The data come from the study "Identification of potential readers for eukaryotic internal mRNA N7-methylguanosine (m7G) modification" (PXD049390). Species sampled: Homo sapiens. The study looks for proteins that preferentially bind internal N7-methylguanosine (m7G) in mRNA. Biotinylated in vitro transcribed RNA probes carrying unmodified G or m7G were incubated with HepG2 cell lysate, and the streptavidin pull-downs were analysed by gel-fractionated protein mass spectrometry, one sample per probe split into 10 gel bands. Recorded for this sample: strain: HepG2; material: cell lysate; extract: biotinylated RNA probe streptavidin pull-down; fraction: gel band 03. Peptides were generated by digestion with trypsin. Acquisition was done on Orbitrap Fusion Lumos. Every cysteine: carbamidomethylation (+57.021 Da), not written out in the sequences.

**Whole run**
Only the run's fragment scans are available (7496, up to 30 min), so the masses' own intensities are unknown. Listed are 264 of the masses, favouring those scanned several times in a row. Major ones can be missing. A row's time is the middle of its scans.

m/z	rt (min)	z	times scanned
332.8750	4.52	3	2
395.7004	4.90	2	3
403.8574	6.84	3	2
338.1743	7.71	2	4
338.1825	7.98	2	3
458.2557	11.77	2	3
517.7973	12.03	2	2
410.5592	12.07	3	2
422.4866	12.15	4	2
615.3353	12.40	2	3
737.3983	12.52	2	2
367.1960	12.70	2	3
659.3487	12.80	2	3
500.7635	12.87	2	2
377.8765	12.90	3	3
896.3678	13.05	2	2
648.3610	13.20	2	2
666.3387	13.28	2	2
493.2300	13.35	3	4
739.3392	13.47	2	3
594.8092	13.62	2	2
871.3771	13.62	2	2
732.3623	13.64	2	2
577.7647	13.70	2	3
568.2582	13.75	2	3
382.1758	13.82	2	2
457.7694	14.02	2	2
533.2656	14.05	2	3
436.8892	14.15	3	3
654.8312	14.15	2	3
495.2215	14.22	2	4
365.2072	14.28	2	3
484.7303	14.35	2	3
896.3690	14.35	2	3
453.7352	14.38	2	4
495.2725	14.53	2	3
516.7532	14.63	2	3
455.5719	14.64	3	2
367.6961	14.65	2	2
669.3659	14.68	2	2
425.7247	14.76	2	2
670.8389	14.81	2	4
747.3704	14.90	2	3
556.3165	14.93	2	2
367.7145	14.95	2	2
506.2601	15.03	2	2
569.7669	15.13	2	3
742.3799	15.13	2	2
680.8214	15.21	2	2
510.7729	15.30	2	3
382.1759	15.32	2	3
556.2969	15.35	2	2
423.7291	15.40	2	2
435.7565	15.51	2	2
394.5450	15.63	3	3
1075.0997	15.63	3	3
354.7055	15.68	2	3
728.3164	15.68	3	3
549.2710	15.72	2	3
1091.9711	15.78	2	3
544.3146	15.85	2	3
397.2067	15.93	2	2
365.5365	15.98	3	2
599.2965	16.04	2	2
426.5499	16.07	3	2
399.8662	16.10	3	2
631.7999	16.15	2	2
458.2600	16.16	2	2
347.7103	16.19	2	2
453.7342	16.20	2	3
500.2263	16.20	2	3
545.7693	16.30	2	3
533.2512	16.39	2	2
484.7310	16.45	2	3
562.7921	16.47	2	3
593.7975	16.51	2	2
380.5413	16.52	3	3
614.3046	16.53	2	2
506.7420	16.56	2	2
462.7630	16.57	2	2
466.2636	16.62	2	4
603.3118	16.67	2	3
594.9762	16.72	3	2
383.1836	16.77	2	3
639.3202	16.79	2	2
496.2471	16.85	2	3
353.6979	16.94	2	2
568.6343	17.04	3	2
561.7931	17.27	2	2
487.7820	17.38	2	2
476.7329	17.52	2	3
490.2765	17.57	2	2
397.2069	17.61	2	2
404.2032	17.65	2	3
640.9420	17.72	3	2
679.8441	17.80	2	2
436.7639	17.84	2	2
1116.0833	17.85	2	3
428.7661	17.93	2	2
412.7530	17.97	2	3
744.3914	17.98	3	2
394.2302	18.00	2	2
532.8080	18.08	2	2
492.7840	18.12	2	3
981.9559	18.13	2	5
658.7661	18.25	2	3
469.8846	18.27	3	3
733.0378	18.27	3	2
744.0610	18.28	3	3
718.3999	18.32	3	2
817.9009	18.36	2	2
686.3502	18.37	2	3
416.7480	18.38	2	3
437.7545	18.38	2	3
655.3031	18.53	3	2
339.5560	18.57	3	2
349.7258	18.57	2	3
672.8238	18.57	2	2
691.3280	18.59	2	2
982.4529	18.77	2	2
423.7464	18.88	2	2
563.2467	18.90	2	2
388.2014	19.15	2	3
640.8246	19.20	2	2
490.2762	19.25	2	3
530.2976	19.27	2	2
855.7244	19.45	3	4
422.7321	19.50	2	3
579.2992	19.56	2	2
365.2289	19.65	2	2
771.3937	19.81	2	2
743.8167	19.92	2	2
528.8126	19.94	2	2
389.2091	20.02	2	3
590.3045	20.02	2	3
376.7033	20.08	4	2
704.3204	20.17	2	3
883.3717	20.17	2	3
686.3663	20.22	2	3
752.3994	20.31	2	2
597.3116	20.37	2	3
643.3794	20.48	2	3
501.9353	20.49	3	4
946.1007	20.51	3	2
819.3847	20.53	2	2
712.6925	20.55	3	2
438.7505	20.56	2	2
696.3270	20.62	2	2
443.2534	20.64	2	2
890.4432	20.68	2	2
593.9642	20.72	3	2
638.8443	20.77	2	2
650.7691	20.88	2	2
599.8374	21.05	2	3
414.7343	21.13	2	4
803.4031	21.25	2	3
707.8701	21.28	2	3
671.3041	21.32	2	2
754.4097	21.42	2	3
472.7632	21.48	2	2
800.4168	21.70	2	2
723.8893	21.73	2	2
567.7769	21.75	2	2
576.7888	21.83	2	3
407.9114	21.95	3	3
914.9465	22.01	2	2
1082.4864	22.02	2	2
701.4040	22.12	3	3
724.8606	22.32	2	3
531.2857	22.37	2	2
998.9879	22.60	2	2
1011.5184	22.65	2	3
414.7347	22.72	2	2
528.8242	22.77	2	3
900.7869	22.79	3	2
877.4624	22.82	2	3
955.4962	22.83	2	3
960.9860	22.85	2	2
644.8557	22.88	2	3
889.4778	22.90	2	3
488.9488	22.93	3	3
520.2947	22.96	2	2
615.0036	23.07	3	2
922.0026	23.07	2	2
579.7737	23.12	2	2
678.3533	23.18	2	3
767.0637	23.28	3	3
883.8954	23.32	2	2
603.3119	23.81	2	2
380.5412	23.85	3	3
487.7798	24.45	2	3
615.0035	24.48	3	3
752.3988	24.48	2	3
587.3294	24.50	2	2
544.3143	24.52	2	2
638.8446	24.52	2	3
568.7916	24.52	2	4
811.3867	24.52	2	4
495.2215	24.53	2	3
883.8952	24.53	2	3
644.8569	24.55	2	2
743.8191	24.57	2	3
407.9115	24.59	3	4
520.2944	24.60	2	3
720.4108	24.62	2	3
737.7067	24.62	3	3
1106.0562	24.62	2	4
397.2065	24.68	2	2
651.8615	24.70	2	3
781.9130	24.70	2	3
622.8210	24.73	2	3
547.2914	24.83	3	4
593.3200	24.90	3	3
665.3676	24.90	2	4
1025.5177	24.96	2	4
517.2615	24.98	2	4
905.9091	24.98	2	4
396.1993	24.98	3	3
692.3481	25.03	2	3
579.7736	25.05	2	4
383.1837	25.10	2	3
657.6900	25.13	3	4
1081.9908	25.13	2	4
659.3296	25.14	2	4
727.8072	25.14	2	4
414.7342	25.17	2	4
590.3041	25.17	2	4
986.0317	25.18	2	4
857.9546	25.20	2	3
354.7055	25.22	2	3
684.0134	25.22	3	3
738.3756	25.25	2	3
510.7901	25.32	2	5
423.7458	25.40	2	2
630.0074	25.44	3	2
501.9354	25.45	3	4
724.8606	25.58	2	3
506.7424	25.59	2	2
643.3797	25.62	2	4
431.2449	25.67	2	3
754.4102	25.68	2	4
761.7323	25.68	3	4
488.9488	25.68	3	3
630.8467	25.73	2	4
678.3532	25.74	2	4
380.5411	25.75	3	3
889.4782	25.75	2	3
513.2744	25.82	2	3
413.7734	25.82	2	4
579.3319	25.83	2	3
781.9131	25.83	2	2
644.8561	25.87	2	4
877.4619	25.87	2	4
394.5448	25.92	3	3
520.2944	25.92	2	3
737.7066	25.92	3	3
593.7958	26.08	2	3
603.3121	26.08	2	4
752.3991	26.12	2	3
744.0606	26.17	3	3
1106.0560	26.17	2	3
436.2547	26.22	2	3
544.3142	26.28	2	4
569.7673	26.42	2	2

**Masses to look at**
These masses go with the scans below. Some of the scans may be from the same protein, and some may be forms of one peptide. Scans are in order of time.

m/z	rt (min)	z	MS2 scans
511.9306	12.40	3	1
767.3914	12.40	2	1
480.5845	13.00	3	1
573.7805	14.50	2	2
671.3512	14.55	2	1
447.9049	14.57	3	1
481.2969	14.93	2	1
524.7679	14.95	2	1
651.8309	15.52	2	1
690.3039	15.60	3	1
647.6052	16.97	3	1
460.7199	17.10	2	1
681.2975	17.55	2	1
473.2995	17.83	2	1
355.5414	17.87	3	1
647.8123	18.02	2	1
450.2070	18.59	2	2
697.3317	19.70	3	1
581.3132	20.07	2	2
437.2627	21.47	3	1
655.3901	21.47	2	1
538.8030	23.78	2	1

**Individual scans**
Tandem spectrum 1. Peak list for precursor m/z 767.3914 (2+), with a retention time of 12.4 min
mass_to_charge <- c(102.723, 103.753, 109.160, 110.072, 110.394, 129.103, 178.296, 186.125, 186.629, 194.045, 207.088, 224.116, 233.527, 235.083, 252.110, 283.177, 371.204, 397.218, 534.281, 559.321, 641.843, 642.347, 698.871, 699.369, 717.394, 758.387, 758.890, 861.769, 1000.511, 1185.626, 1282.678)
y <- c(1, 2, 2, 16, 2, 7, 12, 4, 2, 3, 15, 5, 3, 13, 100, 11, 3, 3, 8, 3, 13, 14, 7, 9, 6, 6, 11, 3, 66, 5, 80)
Labelled peaks:
559.321	y5
717.394	y7
1000.511	y10
1185.626	y12
1282.678	y13
641.843	y13^2
698.871	y14^2
252.110	b2
534.281	b5
235.083	b2-NH3
224.116	a2
758.387	precursor-H2O^2
186.125	int(GK)
283.177	int(PGK)
397.218	int(NPGK)
110.072	immonium H
642.347	y13^2 isotope
699.369	y14^2 isotope
Call: HNPGKPGEGTPISSR (90%)
Protein: Zinc finger CCCH domain-containing protein 7B (ZC3H7B, Q9UGR2)

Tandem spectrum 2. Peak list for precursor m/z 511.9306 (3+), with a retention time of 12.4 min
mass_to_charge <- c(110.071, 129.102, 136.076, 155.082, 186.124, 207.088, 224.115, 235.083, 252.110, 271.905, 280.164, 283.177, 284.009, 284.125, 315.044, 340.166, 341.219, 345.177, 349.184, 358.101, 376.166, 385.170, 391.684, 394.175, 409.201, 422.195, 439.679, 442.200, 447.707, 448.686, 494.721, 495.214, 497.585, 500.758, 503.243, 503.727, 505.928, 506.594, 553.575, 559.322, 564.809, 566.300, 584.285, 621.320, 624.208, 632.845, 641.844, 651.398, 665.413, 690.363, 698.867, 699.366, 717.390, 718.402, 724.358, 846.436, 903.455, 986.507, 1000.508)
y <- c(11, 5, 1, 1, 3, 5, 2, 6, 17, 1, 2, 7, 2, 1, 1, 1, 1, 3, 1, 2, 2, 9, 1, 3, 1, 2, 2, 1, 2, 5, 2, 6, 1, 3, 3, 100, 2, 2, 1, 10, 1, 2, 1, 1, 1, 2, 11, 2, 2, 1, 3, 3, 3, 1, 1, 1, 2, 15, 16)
Same neutral mass as scan 1, at another charge and at about the same time. The peaks in common include scan 1's b2, y5, y7, y10, y13^2 and y14^2.
Labelled peaks:
349.184	y3
559.322	y5
280.164	y5^2
717.390	y7
846.436	y8
903.455	y9
1000.508	y10
500.758	y10^2
564.809	y11^2
641.844	y13^2
698.867	y14^2
252.110	b2
409.201	b8^2
632.845	y13-H2O^2
235.083	b2-NH3
224.115	a2
505.928	precursor-H2O^3
283.177	int(PGK)
284.125	int(PGE)
385.170	int(EGTP)
110.071	immonium H
699.366	y14^2 isotope
Call: HNPGKPGEGTPISSR (99%)
Protein: Zinc finger CCCH domain-containing protein 7B (ZC3H7B, Q9UGR2)

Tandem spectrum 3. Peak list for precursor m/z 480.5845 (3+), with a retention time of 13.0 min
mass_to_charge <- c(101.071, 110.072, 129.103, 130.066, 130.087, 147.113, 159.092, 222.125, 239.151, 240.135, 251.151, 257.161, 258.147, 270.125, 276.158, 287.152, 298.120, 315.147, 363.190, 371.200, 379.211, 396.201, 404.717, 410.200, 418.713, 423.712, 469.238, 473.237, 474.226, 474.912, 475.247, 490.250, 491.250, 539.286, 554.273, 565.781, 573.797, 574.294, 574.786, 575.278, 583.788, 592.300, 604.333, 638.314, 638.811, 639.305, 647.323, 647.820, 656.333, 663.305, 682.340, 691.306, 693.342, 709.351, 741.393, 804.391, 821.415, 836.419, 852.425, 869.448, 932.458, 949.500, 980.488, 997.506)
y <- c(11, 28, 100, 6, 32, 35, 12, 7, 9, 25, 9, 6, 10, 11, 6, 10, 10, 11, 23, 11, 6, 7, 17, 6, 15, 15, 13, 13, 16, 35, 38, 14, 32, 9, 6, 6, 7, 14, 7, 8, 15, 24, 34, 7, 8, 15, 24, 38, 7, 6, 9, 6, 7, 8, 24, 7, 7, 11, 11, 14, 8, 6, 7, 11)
Labelled peaks:
147.113	y1
276.158	y2
363.190	y3
491.250	y4
604.333	y5
741.393	y6
371.200	y6^2
869.448	y7
997.506	y8
592.300	y9^2
656.333	y10^2
257.161	b2
222.125	b3^2
836.419	b6
418.713	b6^2
949.500	b7
539.286	b8^2
647.323	b10^2
129.103	y1-H2O
130.087	y1-NH3
258.147	y2-H2O
130.066	y2-NH3^2
473.237	y4-H2O
474.226	y4-NH3
852.425	y7-NH3
980.488	y8-NH3
490.250	y8-H2O^2
583.788	y9-NH3^2
647.820	y10-NH3^2
239.151	b2-H2O
240.135	b2-NH3
554.273	b4-NH3
682.340	b5-NH3
410.200	b6-NH3^2
573.797	b9-H2O^2
574.294	b9-NH3^2
638.314	b10-H2O^2
638.811	b10-NH3^2
474.912	precursor-NH3^3
251.151	int(HI)
287.152	int(QW-CO)
315.147	int(QW)
379.211	int(QHI)
101.071	immonium Q
110.072	immonium H
159.092	immonium W
475.247	precursor-NH3^3 isotope
Call: KQWQQHIQSEK (99%)
Protein: Zinc finger CCCH domain-containing protein 7B (ZC3H7B, Q9UGR2)

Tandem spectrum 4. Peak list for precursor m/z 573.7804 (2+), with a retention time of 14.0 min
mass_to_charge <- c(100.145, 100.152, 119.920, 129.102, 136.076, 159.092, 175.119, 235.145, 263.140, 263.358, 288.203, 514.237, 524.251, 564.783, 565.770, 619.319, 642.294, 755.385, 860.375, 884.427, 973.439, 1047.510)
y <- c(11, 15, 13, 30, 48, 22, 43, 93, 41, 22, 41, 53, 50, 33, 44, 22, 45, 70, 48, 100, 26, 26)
Labelled peaks:
175.119	y1
514.237	y4
642.294	y5
755.385	y6
884.427	y7
524.251	y8^2
263.140	b2
235.145	a2
564.783	precursor-H2O^2
136.076	immonium Y
Call: VYELQSHDR (99%)
Protein: Zinc finger protein 106 (ZNF106, Q9H2Y7)

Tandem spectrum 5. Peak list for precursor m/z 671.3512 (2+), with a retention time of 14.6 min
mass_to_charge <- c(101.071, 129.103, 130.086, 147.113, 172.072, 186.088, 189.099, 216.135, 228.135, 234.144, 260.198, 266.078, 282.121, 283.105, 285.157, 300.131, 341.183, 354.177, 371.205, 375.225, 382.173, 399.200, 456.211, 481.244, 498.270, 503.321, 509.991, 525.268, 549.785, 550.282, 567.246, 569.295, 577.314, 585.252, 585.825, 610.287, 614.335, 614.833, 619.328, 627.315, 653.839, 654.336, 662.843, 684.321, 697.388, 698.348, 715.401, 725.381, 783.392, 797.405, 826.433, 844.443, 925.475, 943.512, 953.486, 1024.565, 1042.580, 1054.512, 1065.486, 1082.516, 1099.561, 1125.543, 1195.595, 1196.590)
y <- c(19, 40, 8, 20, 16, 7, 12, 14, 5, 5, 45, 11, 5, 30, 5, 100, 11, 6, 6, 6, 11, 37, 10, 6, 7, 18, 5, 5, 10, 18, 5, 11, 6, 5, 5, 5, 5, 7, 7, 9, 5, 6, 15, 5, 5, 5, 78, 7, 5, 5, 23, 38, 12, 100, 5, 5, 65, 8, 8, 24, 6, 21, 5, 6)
Labelled peaks:
147.113	y1
260.198	y2
375.225	y3
503.321	y4
715.401	y6
844.443	y7
943.512	y8
1042.580	y9
585.825	y10^2
614.335	y11^2
172.072	b2
300.131	b3
399.200	b4
498.270	b5
627.315	b6
1082.516	b10
1195.595	b11
129.103	y1-H2O
130.086	y1-NH3
697.388	y6-H2O
826.433	y7-H2O
1024.565	y9-H2O
577.314	y10-NH3^2
282.121	b3-H2O
283.105	b3-NH3
382.173	b4-NH3
481.244	b5-NH3
610.287	b6-NH3
1065.486	b10-NH3
371.205	a4
662.843	precursor-NH3^2
186.088	int(GQ)
228.135	int(QV)
285.157	int(GQV)
341.183	int(PDK)
456.211	int(PDKD)
569.295	int(PDKDL)
101.071	immonium Q
614.833	y11^2 isotope
1196.590	b11 isotope
Call: NGQVVEPDKDLK (99%)
Protein: Zinc finger CCCH domain-containing protein 7B (ZC3H7B, Q9UGR2)
Looks chimeric with: SKAEAESLYQSK (2+, m/z 670.84): b2 216.135, y2 234.144, y4 525.268, y6 725.381, y9 1054.512, y10 1125.543

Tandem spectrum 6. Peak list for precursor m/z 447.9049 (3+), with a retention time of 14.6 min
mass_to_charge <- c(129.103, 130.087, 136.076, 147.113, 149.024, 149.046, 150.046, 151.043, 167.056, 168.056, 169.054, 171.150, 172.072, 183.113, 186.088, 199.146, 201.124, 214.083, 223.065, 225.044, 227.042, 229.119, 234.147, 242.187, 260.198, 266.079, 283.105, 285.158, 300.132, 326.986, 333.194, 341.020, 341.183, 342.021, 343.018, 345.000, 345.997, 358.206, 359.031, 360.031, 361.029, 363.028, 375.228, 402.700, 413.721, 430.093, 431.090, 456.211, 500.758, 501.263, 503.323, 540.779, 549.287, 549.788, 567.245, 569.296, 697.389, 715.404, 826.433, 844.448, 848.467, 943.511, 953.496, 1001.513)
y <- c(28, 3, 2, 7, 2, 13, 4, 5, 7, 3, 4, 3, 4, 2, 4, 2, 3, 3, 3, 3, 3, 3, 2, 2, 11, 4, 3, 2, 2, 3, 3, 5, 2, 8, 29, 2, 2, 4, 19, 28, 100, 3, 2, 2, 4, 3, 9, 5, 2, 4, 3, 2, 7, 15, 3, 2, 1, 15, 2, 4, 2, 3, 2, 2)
Same neutral mass as scan 5, at another charge and at about the same time. Shared peaks include scan 5's b3, y1, y2, y3, y4, y6, y7 and y8.
Labelled peaks:
147.113	y1
260.198	y2
375.228	y3
503.323	y4
715.404	y6
358.206	y6^2
844.448	y7
943.511	y8
172.072	b2
300.132	b3
129.103	y1-H2O
130.087	y1-NH3
242.187	y2-H2O
697.389	y6-H2O
826.433	y7-H2O
413.721	y7-H2O^2
283.105	b3-NH3
Call: NGQVVEPDKDLK (99%)
Protein: Zinc finger CCCH domain-containing protein 7B (ZC3H7B, Q9UGR2)

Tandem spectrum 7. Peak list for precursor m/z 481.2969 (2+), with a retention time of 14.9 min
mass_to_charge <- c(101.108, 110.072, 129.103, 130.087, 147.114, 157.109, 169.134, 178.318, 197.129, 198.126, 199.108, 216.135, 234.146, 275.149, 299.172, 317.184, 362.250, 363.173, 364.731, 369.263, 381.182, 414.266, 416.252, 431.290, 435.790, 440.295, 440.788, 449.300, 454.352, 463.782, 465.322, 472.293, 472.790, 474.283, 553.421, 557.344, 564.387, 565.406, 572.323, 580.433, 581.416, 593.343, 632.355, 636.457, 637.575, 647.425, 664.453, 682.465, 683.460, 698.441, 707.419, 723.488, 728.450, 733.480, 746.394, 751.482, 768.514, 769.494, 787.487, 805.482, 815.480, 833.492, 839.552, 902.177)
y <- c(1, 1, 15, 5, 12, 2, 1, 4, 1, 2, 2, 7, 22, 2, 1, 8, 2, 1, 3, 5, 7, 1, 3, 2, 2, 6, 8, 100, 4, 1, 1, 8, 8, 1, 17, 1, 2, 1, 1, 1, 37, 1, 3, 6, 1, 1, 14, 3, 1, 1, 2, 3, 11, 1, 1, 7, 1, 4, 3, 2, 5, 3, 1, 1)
Labelled peaks:
147.114	y1
234.146	y2
381.182	y3
593.343	y5
805.482	y7
369.263	b3
581.416	b5
728.450	b6
364.731	b6^2
815.480	b7
129.103	y1-H2O
130.087	y1-NH3
216.135	y2-H2O
317.184	y3-CH4SO
363.173	y3-H2O
416.252	y4-CH4SO
787.487	y7-H2O
465.322	b4-NH3
564.387	b5-NH3
664.453	b6-CH4SO
751.482	b7-CH4SO
553.421	a5
449.300	precursor-CH4SO^2
472.293	precursor-H2O^2
472.790	precursor-NH3^2
101.108	immonium K
Call: RVLLVM(ox)SK (99%)
Protein: Zinc finger CCCH domain-containing protein 7B (ZC3H7B, Q9UGR2)

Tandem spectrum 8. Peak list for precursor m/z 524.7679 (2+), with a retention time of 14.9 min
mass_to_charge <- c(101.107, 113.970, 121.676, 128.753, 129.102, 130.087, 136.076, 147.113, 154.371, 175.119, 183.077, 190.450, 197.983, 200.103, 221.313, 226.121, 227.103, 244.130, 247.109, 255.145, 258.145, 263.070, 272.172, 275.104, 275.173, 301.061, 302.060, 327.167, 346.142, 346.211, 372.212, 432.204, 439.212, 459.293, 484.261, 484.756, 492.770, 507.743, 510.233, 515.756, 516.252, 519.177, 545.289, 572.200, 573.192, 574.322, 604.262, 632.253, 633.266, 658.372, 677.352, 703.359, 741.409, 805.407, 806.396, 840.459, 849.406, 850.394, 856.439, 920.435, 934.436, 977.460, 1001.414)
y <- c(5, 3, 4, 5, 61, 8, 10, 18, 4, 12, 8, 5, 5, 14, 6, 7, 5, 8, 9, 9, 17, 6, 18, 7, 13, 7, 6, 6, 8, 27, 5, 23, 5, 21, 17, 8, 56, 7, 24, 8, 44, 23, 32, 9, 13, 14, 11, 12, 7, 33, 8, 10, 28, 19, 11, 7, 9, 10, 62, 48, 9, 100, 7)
Labelled peaks:
175.119	y1
272.172	y2
432.204	y3
545.289	y4
658.372	y5
805.407	y6
920.435	y7
244.130	b2
255.145	y2-NH3
741.409	y6-CH4SO
856.439	y7-CH4SO
226.121	b2-H2O
227.103	b2-NH3
327.167	b3-CH4SO
101.107	a1
492.770	precursor-CH4SO^2
516.252	precursor-NH3^2
484.261	int(LLCP)
Call: KDM(ox)LLCPR (99%)
Protein: Zinc finger CCCH domain-containing protein 7B (ZC3H7B, Q9UGR2)

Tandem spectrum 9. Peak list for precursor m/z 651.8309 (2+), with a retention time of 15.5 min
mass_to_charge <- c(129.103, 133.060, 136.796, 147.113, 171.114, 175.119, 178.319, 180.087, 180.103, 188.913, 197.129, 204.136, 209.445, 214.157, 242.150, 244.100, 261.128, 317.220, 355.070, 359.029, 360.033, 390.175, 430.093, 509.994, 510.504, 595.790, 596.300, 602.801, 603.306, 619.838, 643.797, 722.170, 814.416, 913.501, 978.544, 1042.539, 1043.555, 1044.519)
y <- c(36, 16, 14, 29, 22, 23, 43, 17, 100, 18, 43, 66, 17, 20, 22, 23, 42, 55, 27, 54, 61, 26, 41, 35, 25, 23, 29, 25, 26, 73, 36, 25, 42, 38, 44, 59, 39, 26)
Labelled peaks:
147.113	y1
204.136	y2
317.220	y3
814.416	y7
913.501	y8
1042.539	y9
261.128	b2
390.175	b3
129.103	y1-H2O
978.544	y9-CH4SO
197.129	b2-CH4SO
619.838	precursor-CH4SO^2
Call: LM(ox)EVM(ox)NHVLGK (99%)
Protein: Villin-1 (VIL1, P09327)

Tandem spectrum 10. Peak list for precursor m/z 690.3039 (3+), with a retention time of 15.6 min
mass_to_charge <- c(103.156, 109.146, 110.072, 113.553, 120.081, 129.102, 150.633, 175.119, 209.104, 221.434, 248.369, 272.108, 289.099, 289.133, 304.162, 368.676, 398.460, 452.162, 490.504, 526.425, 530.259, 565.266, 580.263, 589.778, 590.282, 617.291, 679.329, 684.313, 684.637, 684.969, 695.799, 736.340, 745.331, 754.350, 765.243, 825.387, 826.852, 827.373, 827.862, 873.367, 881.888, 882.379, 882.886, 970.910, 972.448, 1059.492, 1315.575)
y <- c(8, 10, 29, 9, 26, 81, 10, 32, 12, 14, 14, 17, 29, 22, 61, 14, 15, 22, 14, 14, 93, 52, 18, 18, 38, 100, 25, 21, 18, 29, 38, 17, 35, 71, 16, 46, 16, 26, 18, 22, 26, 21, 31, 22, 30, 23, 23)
Labelled peaks:
175.119	y1
304.162	y2
530.259	y4
617.291	y5
754.350	y6
825.387	y7
972.448	y8
1059.492	y9
695.799	y12^2
745.331	y13^2
826.852	y14^2
970.910	y16^2
289.133	b2
580.263	b4
679.329	b5
736.340	b6
368.676	b6^2
1315.575	b11
881.888	y15-H2O^2
882.379	y15-NH3^2
272.108	b2-NH3
684.313	precursor-H2O^3
684.637	precursor-NH3^3
209.104	int(AH)
289.099	int(CQ)
452.162	int(CQY)
110.072	immonium H
120.081	immonium F
684.969	precursor-NH3^3 isotope
882.886	y15-NH3^2 isotope
Call: KCQYVGNCSFAHSPEER (99%)
Protein: Zinc finger CCCH domain-containing protein 7B (ZC3H7B, Q9UGR2) (or a close relative)

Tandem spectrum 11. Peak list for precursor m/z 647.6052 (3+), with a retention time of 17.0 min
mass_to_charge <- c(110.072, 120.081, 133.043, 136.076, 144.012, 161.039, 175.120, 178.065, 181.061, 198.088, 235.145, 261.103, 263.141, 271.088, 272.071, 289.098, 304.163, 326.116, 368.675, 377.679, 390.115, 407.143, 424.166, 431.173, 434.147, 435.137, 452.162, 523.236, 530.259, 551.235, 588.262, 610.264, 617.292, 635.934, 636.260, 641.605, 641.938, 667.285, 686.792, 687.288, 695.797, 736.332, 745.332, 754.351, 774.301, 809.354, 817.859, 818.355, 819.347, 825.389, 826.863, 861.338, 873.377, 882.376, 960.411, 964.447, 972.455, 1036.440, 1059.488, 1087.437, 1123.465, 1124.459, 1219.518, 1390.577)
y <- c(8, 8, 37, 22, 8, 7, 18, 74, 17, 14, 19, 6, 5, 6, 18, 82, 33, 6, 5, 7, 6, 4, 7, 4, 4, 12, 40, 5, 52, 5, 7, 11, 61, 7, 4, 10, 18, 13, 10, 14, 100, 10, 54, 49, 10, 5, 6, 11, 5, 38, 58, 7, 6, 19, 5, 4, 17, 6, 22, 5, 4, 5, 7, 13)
Relative to scan 10, this peptide measures about 128.10 Da lighter. Shared peaks include scan 10's y5, y6, y7, y8, y9, y12^2, y13^2 and y14^2. Moved by the same mass: scan 10's b4 to 452.162 (b3 here), b5 to 551.235 (b4 here).
Labelled peaks:
175.120	y1
304.163	y2
530.259	y4
617.292	y5
754.351	y6
377.679	y6^2
825.389	y7
972.455	y8
1059.488	y9
1219.518	y10
610.264	y10^2
667.285	y11^2
1390.577	y12
695.797	y12^2
745.332	y13^2
826.863	y14^2
289.098	b2
452.162	b3
551.235	b4
368.675	y6-H2O^2
686.792	y12-H2O^2
687.288	y12-NH3^2
817.859	y14-H2O^2
818.355	y14-NH3^2
882.376	y15-NH3^2
271.088	b2-H2O
272.071	b2-NH3
434.147	b3-H2O
435.137	b3-NH3
133.043	a1
261.103	a2
424.166	a3
523.236	a4
641.605	precursor-H2O^3
641.938	precursor-NH3^3
235.145	int(YV-CO)
263.141	int(YV)
431.173	int(VGNC)
110.072	immonium H
120.081	immonium F
136.076	immonium Y
Call: CQYVGNCSFAHSPEER (99%)
Protein: Zinc finger CCCH domain-containing protein 7B (ZC3H7B, Q9UGR2) (or a close relative)

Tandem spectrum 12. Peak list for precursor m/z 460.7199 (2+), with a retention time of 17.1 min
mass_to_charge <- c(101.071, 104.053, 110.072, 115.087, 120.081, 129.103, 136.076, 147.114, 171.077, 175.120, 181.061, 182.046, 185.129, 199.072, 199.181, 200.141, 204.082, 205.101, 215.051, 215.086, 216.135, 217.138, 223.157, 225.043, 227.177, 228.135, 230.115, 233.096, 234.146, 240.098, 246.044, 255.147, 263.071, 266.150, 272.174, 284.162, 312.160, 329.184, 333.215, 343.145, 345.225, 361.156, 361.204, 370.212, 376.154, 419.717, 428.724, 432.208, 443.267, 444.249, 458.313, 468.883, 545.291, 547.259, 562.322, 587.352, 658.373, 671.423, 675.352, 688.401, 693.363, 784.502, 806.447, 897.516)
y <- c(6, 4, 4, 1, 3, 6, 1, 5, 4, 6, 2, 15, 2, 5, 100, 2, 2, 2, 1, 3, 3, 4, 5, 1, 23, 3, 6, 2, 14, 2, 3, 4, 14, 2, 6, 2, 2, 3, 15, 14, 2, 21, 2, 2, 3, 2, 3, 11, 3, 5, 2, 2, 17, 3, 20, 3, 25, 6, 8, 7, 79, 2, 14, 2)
Relative to scan 8, this peptide measures about 128.10 Da lighter. Shared peaks include that scan's y1, y2, y3, y4 and y5.
Labelled peaks:
175.120	y1
272.174	y2
432.208	y3
545.291	y4
658.373	y5
263.071	b2
376.154	b3
255.147	y2-NH3
199.072	b2-CH4SO
312.160	b3-CH4SO
428.724	precursor-CH4SO^2
104.053	immonium M
Call: DM(ox)LLCPR (99%)
Protein: Zinc finger CCCH domain-containing protein 7B (ZC3H7B, Q9UGR2)
Looks chimeric with: ACTELGIR (2+, m/z 460.24): y3 345.225, y4 458.313, y5 587.352, y6 688.401

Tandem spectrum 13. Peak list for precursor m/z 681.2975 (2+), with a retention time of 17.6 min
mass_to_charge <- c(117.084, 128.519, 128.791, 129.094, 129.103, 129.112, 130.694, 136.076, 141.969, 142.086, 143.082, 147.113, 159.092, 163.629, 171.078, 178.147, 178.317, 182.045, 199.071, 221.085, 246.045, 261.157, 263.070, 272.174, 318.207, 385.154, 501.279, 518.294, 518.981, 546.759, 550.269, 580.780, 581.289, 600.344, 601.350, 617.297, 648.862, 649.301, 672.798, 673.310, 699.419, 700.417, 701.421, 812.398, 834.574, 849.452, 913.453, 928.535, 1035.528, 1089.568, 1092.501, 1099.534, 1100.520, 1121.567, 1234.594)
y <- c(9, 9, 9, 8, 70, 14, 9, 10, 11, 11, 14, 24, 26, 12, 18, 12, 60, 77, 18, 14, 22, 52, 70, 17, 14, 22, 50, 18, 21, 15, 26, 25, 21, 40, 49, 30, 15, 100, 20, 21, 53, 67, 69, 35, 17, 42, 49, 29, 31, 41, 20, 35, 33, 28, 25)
Labelled peaks:
147.113	y1
261.157	y2
518.294	y4
812.398	y6
913.453	y7
1099.534	y8
550.269	y8^2
263.070	b2
129.103	y1-H2O
849.452	y7-CH4SO
1035.528	y8-CH4SO
199.071	b2-CH4SO
385.154	b3-CH4SO
649.301	precursor-CH4SO^2
159.092	immonium W
Call: DM(ox)WTFM(ox)KENK (99%)
Protein: Zinc finger CCCH domain-containing protein 7B (ZC3H7B, Q9UGR2)

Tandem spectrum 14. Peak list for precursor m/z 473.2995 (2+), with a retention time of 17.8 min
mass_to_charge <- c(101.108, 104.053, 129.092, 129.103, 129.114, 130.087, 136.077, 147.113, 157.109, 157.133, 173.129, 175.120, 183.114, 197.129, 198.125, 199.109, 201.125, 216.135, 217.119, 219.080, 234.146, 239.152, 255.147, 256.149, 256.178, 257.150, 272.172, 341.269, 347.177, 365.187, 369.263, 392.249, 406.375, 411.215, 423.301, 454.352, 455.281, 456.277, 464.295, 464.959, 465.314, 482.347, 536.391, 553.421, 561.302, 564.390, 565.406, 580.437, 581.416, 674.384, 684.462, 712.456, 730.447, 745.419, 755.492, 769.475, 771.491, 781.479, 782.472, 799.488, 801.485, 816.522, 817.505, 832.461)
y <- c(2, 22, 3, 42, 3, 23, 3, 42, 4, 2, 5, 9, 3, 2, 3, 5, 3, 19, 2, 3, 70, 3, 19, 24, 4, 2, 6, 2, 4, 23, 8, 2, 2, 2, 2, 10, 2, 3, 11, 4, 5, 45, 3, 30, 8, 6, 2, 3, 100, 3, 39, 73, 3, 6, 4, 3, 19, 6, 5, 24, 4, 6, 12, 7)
Compared with scan 7, the neutral mass is about 15.99 Da lighter. Recurring here: that scan's b3, b5, y1 and y2. Moved by the same mass: scan 7's b6 to 712.456, b7 to 799.488, y3 to 365.187.
Labelled peaks:
147.113	y1
234.146	y2
365.187	y3
256.178	b2
369.263	b3
482.347	b4
581.416	b5
712.456	b6
799.488	b7
129.103	y1-H2O
130.087	y1-NH3
216.135	y2-H2O
217.119	y2-NH3
347.177	y3-H2O
239.152	b2-NH3
564.390	b5-NH3
781.479	b7-H2O
129.114	a1
341.269	a3
454.352	a4
553.421	a5
684.462	a6
771.491	a7
464.295	precursor-H2O^2
219.080	int(MS)
101.108	immonium K
104.053	immonium M
Call: RVLLVMSK (99%)
Protein: Zinc finger CCCH domain-containing protein 7B (ZC3H7B, Q9UGR2)

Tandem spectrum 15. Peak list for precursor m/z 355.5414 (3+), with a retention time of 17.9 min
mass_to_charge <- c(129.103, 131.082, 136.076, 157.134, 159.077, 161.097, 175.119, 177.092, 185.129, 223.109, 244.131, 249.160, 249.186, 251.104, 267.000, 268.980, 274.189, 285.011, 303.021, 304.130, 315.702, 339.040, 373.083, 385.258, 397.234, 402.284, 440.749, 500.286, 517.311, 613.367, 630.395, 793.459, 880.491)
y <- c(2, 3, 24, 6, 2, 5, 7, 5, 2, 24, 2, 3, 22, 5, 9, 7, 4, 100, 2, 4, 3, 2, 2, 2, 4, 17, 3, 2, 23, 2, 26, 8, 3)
Labelled peaks:
175.119	y1
274.189	y2
402.284	y3
517.311	y4
630.395	y5
315.702	y5^2
793.459	y6
397.234	y6^2
880.491	y7
440.749	y7^2
185.129	b2
385.258	y3-NH3
500.286	y4-NH3
613.367	y5-NH3
157.134	a2
131.082	int(AS-CO)
159.077	int(AS)
223.109	int(SY-CO)
244.131	int(DK)
251.104	int(SY)
136.076	immonium Y
Call: LASYLDKVR (99%)
Protein: Keratin, type I cytoskeletal 10 (KRT10, P13645) (or a close relative), a common contaminant

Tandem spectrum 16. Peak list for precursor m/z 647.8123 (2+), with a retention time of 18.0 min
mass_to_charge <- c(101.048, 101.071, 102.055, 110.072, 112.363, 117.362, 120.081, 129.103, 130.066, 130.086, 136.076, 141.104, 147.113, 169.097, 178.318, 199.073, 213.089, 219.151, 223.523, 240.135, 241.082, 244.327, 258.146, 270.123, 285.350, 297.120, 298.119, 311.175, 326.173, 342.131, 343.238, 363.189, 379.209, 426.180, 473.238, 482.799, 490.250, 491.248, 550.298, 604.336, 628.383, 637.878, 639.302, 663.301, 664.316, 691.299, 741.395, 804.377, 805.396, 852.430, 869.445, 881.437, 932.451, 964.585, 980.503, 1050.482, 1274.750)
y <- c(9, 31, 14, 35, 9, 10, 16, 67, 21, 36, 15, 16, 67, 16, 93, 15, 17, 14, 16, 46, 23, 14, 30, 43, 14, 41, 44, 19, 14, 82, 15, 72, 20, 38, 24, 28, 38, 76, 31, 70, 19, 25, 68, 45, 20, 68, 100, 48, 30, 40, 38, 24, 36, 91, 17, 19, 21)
Relative to scan 3, the neutral mass is about 145.12 Da lighter. The peaks in common include scan 3's y1, y3, y4, y5, y6 and y7. Moved by the same mass: that scan's b6 to 691.299 (b5 here), b7 to 804.377 (b6 here).
Labelled peaks:
147.113	y1
363.189	y3
491.248	y4
604.336	y5
741.395	y6
869.445	y7
298.119	b2
426.180	b3
691.299	b5
804.377	b6
932.451	b7
129.103	y1-H2O
130.086	y1-NH3
258.146	y2-H2O
473.238	y4-H2O
852.430	y7-NH3
490.250	y8-H2O^2
270.123	a2
663.301	a5
639.302	precursor-NH3^2
379.209	int(QHI)
101.071	immonium Q
102.055	immonium E
110.072	immonium H
Call: (pyro)-QWQQHIQSEK (99%)
Protein: Zinc finger CCCH domain-containing protein 7B (ZC3H7B, Q9UGR2)

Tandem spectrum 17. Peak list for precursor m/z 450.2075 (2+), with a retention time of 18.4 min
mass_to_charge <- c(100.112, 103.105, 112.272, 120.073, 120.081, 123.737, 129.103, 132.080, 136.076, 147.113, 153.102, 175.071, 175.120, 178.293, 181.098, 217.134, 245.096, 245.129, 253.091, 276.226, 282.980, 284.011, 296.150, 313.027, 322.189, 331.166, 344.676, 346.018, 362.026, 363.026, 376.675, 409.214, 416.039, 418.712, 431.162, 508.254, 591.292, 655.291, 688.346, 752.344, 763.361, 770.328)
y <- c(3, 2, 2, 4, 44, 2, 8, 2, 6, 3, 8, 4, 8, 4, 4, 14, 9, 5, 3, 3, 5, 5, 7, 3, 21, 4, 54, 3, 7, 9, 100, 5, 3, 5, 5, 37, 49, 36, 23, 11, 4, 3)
Labelled peaks:
175.120	y1
322.189	y2
508.254	y4
655.291	y5
752.344	y6
376.675	y6^2
245.129	b2
591.292	y5-CH4SO
688.346	y6-CH4SO
344.676	y6-CH4SO^2
217.134	a2
245.096	int(PM(ox))
431.162	int(PM(ox)GE)
120.081	immonium F
Call: FPM(ox)GEFR (98%)
Protein: Zinc finger CCCH domain-containing protein 7B (ZC3H7B, Q9UGR2)

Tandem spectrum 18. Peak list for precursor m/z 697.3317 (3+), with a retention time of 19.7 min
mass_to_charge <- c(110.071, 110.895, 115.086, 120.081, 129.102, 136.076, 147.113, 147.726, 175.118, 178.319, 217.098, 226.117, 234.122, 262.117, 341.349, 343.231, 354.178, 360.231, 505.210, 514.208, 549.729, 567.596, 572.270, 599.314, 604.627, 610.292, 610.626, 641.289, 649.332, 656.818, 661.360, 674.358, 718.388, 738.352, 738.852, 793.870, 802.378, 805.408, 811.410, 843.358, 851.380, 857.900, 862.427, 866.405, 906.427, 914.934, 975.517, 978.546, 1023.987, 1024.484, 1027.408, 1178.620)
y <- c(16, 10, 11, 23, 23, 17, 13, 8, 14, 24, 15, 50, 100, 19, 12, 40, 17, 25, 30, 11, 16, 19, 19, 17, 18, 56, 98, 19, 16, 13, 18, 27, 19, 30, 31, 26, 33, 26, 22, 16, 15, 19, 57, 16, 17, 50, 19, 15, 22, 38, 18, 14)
Labelled peaks:
147.113	y1
360.231	y3
674.358	y6
811.410	y7
599.314	y10^2
656.818	y11^2
738.352	y12^2
802.378	y13^2
866.405	y14^2
914.934	y15^2
610.292	y15^3
262.117	b2
129.102	y1-H2O
793.870	y13-NH3^2
857.900	y14-NH3^2
906.427	y15-NH3^2
234.122	a2
110.071	immonium H
120.081	immonium F
136.076	immonium Y
610.626	y15^3 isotope
738.852	y12^2 isotope
Call: NFPQQYDLCIHAQN(deam)GRK (95%); else NFPQQYDLCIHAQ(deam)NGRK (5%)
Protein: Zinc finger CCCH domain-containing protein 7B (ZC3H7B, Q9UGR2)

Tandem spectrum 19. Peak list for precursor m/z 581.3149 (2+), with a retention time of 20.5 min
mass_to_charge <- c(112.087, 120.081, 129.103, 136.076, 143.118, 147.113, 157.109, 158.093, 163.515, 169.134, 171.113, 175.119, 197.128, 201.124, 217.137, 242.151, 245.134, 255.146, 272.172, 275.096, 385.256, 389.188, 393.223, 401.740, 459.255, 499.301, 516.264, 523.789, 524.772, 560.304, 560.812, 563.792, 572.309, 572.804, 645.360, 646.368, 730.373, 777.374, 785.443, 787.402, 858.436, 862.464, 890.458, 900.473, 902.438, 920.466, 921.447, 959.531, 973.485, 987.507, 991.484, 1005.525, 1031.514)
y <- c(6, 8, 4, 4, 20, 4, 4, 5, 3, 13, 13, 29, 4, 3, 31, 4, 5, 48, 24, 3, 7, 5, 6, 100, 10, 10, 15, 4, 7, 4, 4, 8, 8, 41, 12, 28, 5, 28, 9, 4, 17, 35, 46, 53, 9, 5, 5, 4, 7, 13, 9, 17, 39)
Labelled peaks:
175.119	y1
272.172	y2
385.256	y3
499.301	y4
646.368	y5
401.740	y6^2
459.255	y7^2
524.772	y8^2
245.134	b2
516.264	b4
777.374	b6
389.188	b6^2
890.458	b7
987.507	b8
157.109	y1-H2O
158.093	y1-NH3
255.146	y2-NH3
785.443	y6-NH3
393.223	y6-NH3^2
900.473	y7-NH3
1031.514	y8-NH3
217.137	a2
862.464	a7
572.309	precursor-H2O^2
572.804	precursor-NH3^2
112.087	immonium R-NH3
120.081	immonium F
Call: IMDRFNLPR (99%)
Protein: ATP-dependent RNA helicase DHX15 (DHX15, O43143)

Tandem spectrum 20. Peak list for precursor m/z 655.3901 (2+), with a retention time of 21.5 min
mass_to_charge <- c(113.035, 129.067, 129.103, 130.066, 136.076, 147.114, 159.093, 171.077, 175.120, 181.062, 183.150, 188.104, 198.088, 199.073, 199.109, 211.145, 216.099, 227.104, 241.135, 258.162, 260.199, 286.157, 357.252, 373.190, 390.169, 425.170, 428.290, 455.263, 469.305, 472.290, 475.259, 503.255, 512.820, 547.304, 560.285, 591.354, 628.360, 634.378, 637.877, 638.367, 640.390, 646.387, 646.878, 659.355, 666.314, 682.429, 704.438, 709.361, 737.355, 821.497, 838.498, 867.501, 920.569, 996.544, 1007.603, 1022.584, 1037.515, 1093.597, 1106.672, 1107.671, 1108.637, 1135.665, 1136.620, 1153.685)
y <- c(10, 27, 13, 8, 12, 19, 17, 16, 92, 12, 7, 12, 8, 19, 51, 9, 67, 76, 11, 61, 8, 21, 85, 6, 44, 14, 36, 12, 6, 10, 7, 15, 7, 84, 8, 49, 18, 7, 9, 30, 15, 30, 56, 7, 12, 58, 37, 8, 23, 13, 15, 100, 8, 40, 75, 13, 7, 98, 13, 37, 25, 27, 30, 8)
Labelled peaks:
175.120	y1
472.290	y4
682.429	y6
469.305	y8^2
512.820	y9^2
286.157	b2
373.190	b3
628.360	b5
838.498	b7
1022.584	b9
1135.665	b10
455.263	y4-NH3
821.497	y7-NH3
920.569	y8-NH3
1007.603	y9-NH3
1106.672	y10-NH3
258.162	a2
1107.671	a10
646.387	precursor-H2O^2
646.878	precursor-NH3^2
159.093	immonium W
Call: WVSVRPLPSIR (99%)
Protein: Zinc finger CCCH domain-containing protein 7B (ZC3H7B, Q9UGR2)
Looks chimeric with: TNPEYIYAPLK (2+, m/z 654.85): y1 147.114, b2 216.099, y2 260.199, y3 357.252, y4 428.290, y5 591.354, y6 704.438, y7 867.501, y8 996.544, y9 1093.597

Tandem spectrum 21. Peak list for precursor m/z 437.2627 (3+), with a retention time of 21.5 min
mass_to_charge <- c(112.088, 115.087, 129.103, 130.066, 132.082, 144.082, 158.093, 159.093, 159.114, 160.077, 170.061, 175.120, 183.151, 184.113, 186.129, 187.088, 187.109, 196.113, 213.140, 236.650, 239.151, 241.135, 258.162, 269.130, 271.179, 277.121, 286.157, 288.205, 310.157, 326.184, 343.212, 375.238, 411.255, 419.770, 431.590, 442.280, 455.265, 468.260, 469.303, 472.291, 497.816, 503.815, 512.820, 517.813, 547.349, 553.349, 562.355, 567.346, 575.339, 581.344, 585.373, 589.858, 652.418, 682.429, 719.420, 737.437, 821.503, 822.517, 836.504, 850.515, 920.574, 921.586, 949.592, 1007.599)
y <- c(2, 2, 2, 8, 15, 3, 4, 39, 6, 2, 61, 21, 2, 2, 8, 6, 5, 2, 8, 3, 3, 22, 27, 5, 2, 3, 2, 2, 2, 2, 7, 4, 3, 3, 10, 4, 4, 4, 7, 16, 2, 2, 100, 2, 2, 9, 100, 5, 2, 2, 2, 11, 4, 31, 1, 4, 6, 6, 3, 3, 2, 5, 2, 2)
Same neutral mass as scan 20, at another charge and at about the same time. Recurring here: that scan's b2, y1, y4, y6, y8^2 and y9^2.
Labelled peaks:
175.120	y1
288.205	y2
375.238	y3
472.291	y4
236.650	y4^2
585.373	y5
682.429	y6
419.770	y7^2
469.303	y8^2
512.820	y9^2
562.355	y10^2
286.157	b2
158.093	y1-NH3
271.179	y2-NH3
455.265	y4-NH3
821.503	y7-NH3
411.255	y7-NH3^2
920.574	y8-NH3
1007.599	y9-NH3
503.815	y9-H2O^2
553.349	y10-H2O^2
258.162	a2
431.590	precursor-NH3^3
159.114	int(VS-CO)
187.109	int(VS)
343.212	int(SVR)
442.280	int(VSVR)
112.088	immonium R-NH3
159.093	immonium W
Call: WVSVRPLPSIR (99%)
Protein: Zinc finger CCCH domain-containing protein 7B (ZC3H7B, Q9UGR2)

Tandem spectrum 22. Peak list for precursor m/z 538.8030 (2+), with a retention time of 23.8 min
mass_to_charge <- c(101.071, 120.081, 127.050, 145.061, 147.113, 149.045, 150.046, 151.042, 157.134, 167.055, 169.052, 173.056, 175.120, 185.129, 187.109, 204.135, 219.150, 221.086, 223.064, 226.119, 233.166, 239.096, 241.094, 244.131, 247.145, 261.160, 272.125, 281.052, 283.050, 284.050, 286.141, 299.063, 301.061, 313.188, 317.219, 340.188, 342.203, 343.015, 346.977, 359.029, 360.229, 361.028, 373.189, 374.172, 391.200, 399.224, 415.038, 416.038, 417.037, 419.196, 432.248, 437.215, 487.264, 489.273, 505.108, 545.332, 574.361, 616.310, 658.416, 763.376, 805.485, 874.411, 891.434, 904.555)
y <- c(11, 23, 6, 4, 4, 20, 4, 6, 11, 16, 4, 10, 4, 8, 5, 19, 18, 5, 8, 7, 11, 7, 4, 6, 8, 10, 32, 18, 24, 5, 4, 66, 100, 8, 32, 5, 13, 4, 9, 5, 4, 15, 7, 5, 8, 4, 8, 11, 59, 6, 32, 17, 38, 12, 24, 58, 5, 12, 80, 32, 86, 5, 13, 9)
Labelled peaks:
147.113	y1
204.135	y2
317.219	y3
432.248	y4
545.332	y5
658.416	y6
805.485	y7
904.555	y8
173.056	b2
272.125	b3
419.196	b4
187.109	y2-NH3
145.061	a2
244.131	a3
391.200	a4
286.141	int(DLG)
342.203	int(LLD)
360.229	int(VFL)
399.224	int(LDLG)
489.273	int(FLLD)
120.081	immonium F
Call: GDVFLLDLGK (99%)
Protein: Villin-1 (VIL1, P09327) (or a close relative)
Looks chimeric with: LAQFEPSQR (2+, m/z 538.28): y1 175.120, b2 185.129, b3 313.188, y4 487.264, y5 616.310, y6 763.376, y7 891.434

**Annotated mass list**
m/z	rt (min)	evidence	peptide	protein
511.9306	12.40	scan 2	HNPGKPGEGTPISSR	ZC3H7B
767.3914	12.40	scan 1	HNPGKPGEGTPISSR	ZC3H7B
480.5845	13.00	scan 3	KQWQQHIQSEK	ZC3H7B
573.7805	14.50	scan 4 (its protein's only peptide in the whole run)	VYELQSHDR	ZNF106 (rests on one peptide)
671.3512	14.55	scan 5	NGQVVEPDKDLK	ZC3H7B
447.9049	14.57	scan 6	NGQVVEPDKDLK	ZC3H7B
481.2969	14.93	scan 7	RVLLVM(ox)SK	ZC3H7B
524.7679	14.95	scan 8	KDM(ox)LLCPR	ZC3H7B
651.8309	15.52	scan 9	LM(ox)EVM(ox)NHVLGK	VIL1
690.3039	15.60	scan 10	KCQYVGNCSFAHSPEER	ZC3H7B (or a close relative)
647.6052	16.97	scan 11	CQYVGNCSFAHSPEER	ZC3H7B (or a close relative)
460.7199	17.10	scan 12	DM(ox)LLCPR	ZC3H7B
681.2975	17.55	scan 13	DM(ox)WTFM(ox)KENK	ZC3H7B
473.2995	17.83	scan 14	RVLLVMSK	ZC3H7B
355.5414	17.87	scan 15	LASYLDKVR	KRT10 (or a close relative), a contaminant
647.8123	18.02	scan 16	(pyro)-QWQQHIQSEK	ZC3H7B
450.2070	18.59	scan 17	FPM(ox)GEFR	ZC3H7B
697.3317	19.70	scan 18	NFPQQYDLCIHAQN(deam)GRK (site uncertain)	ZC3H7B
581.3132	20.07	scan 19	IMDRFNLPR	DHX15
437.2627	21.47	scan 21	WVSVRPLPSIR	ZC3H7B
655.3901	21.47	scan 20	WVSVRPLPSIR	ZC3H7B
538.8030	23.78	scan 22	GDVFLLDLGK	VIL1 (or a close relative)

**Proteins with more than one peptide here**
- Scans 1, 2, 3, 5, 6, 7, 8, 10, 11, 12, 13, 14, 16, 17, 18, 20 and 21: 13 peptides of Zinc finger CCCH domain-containing protein 7B (ZC3H7B, Q9UGR2). These scans cover residues 703-714, 729-736, 741-794, 809-823, 855-865, 884-890 and 935-942 of its 977 residues. 2 of the peptides could also come from a close relative.
- Scans 9 and 22: 2 peptides of Villin-1 (VIL1, P09327). These scans cover residues 163-172 and 222-232 of its 827 residues. 1 of the peptides could also come from a close relative.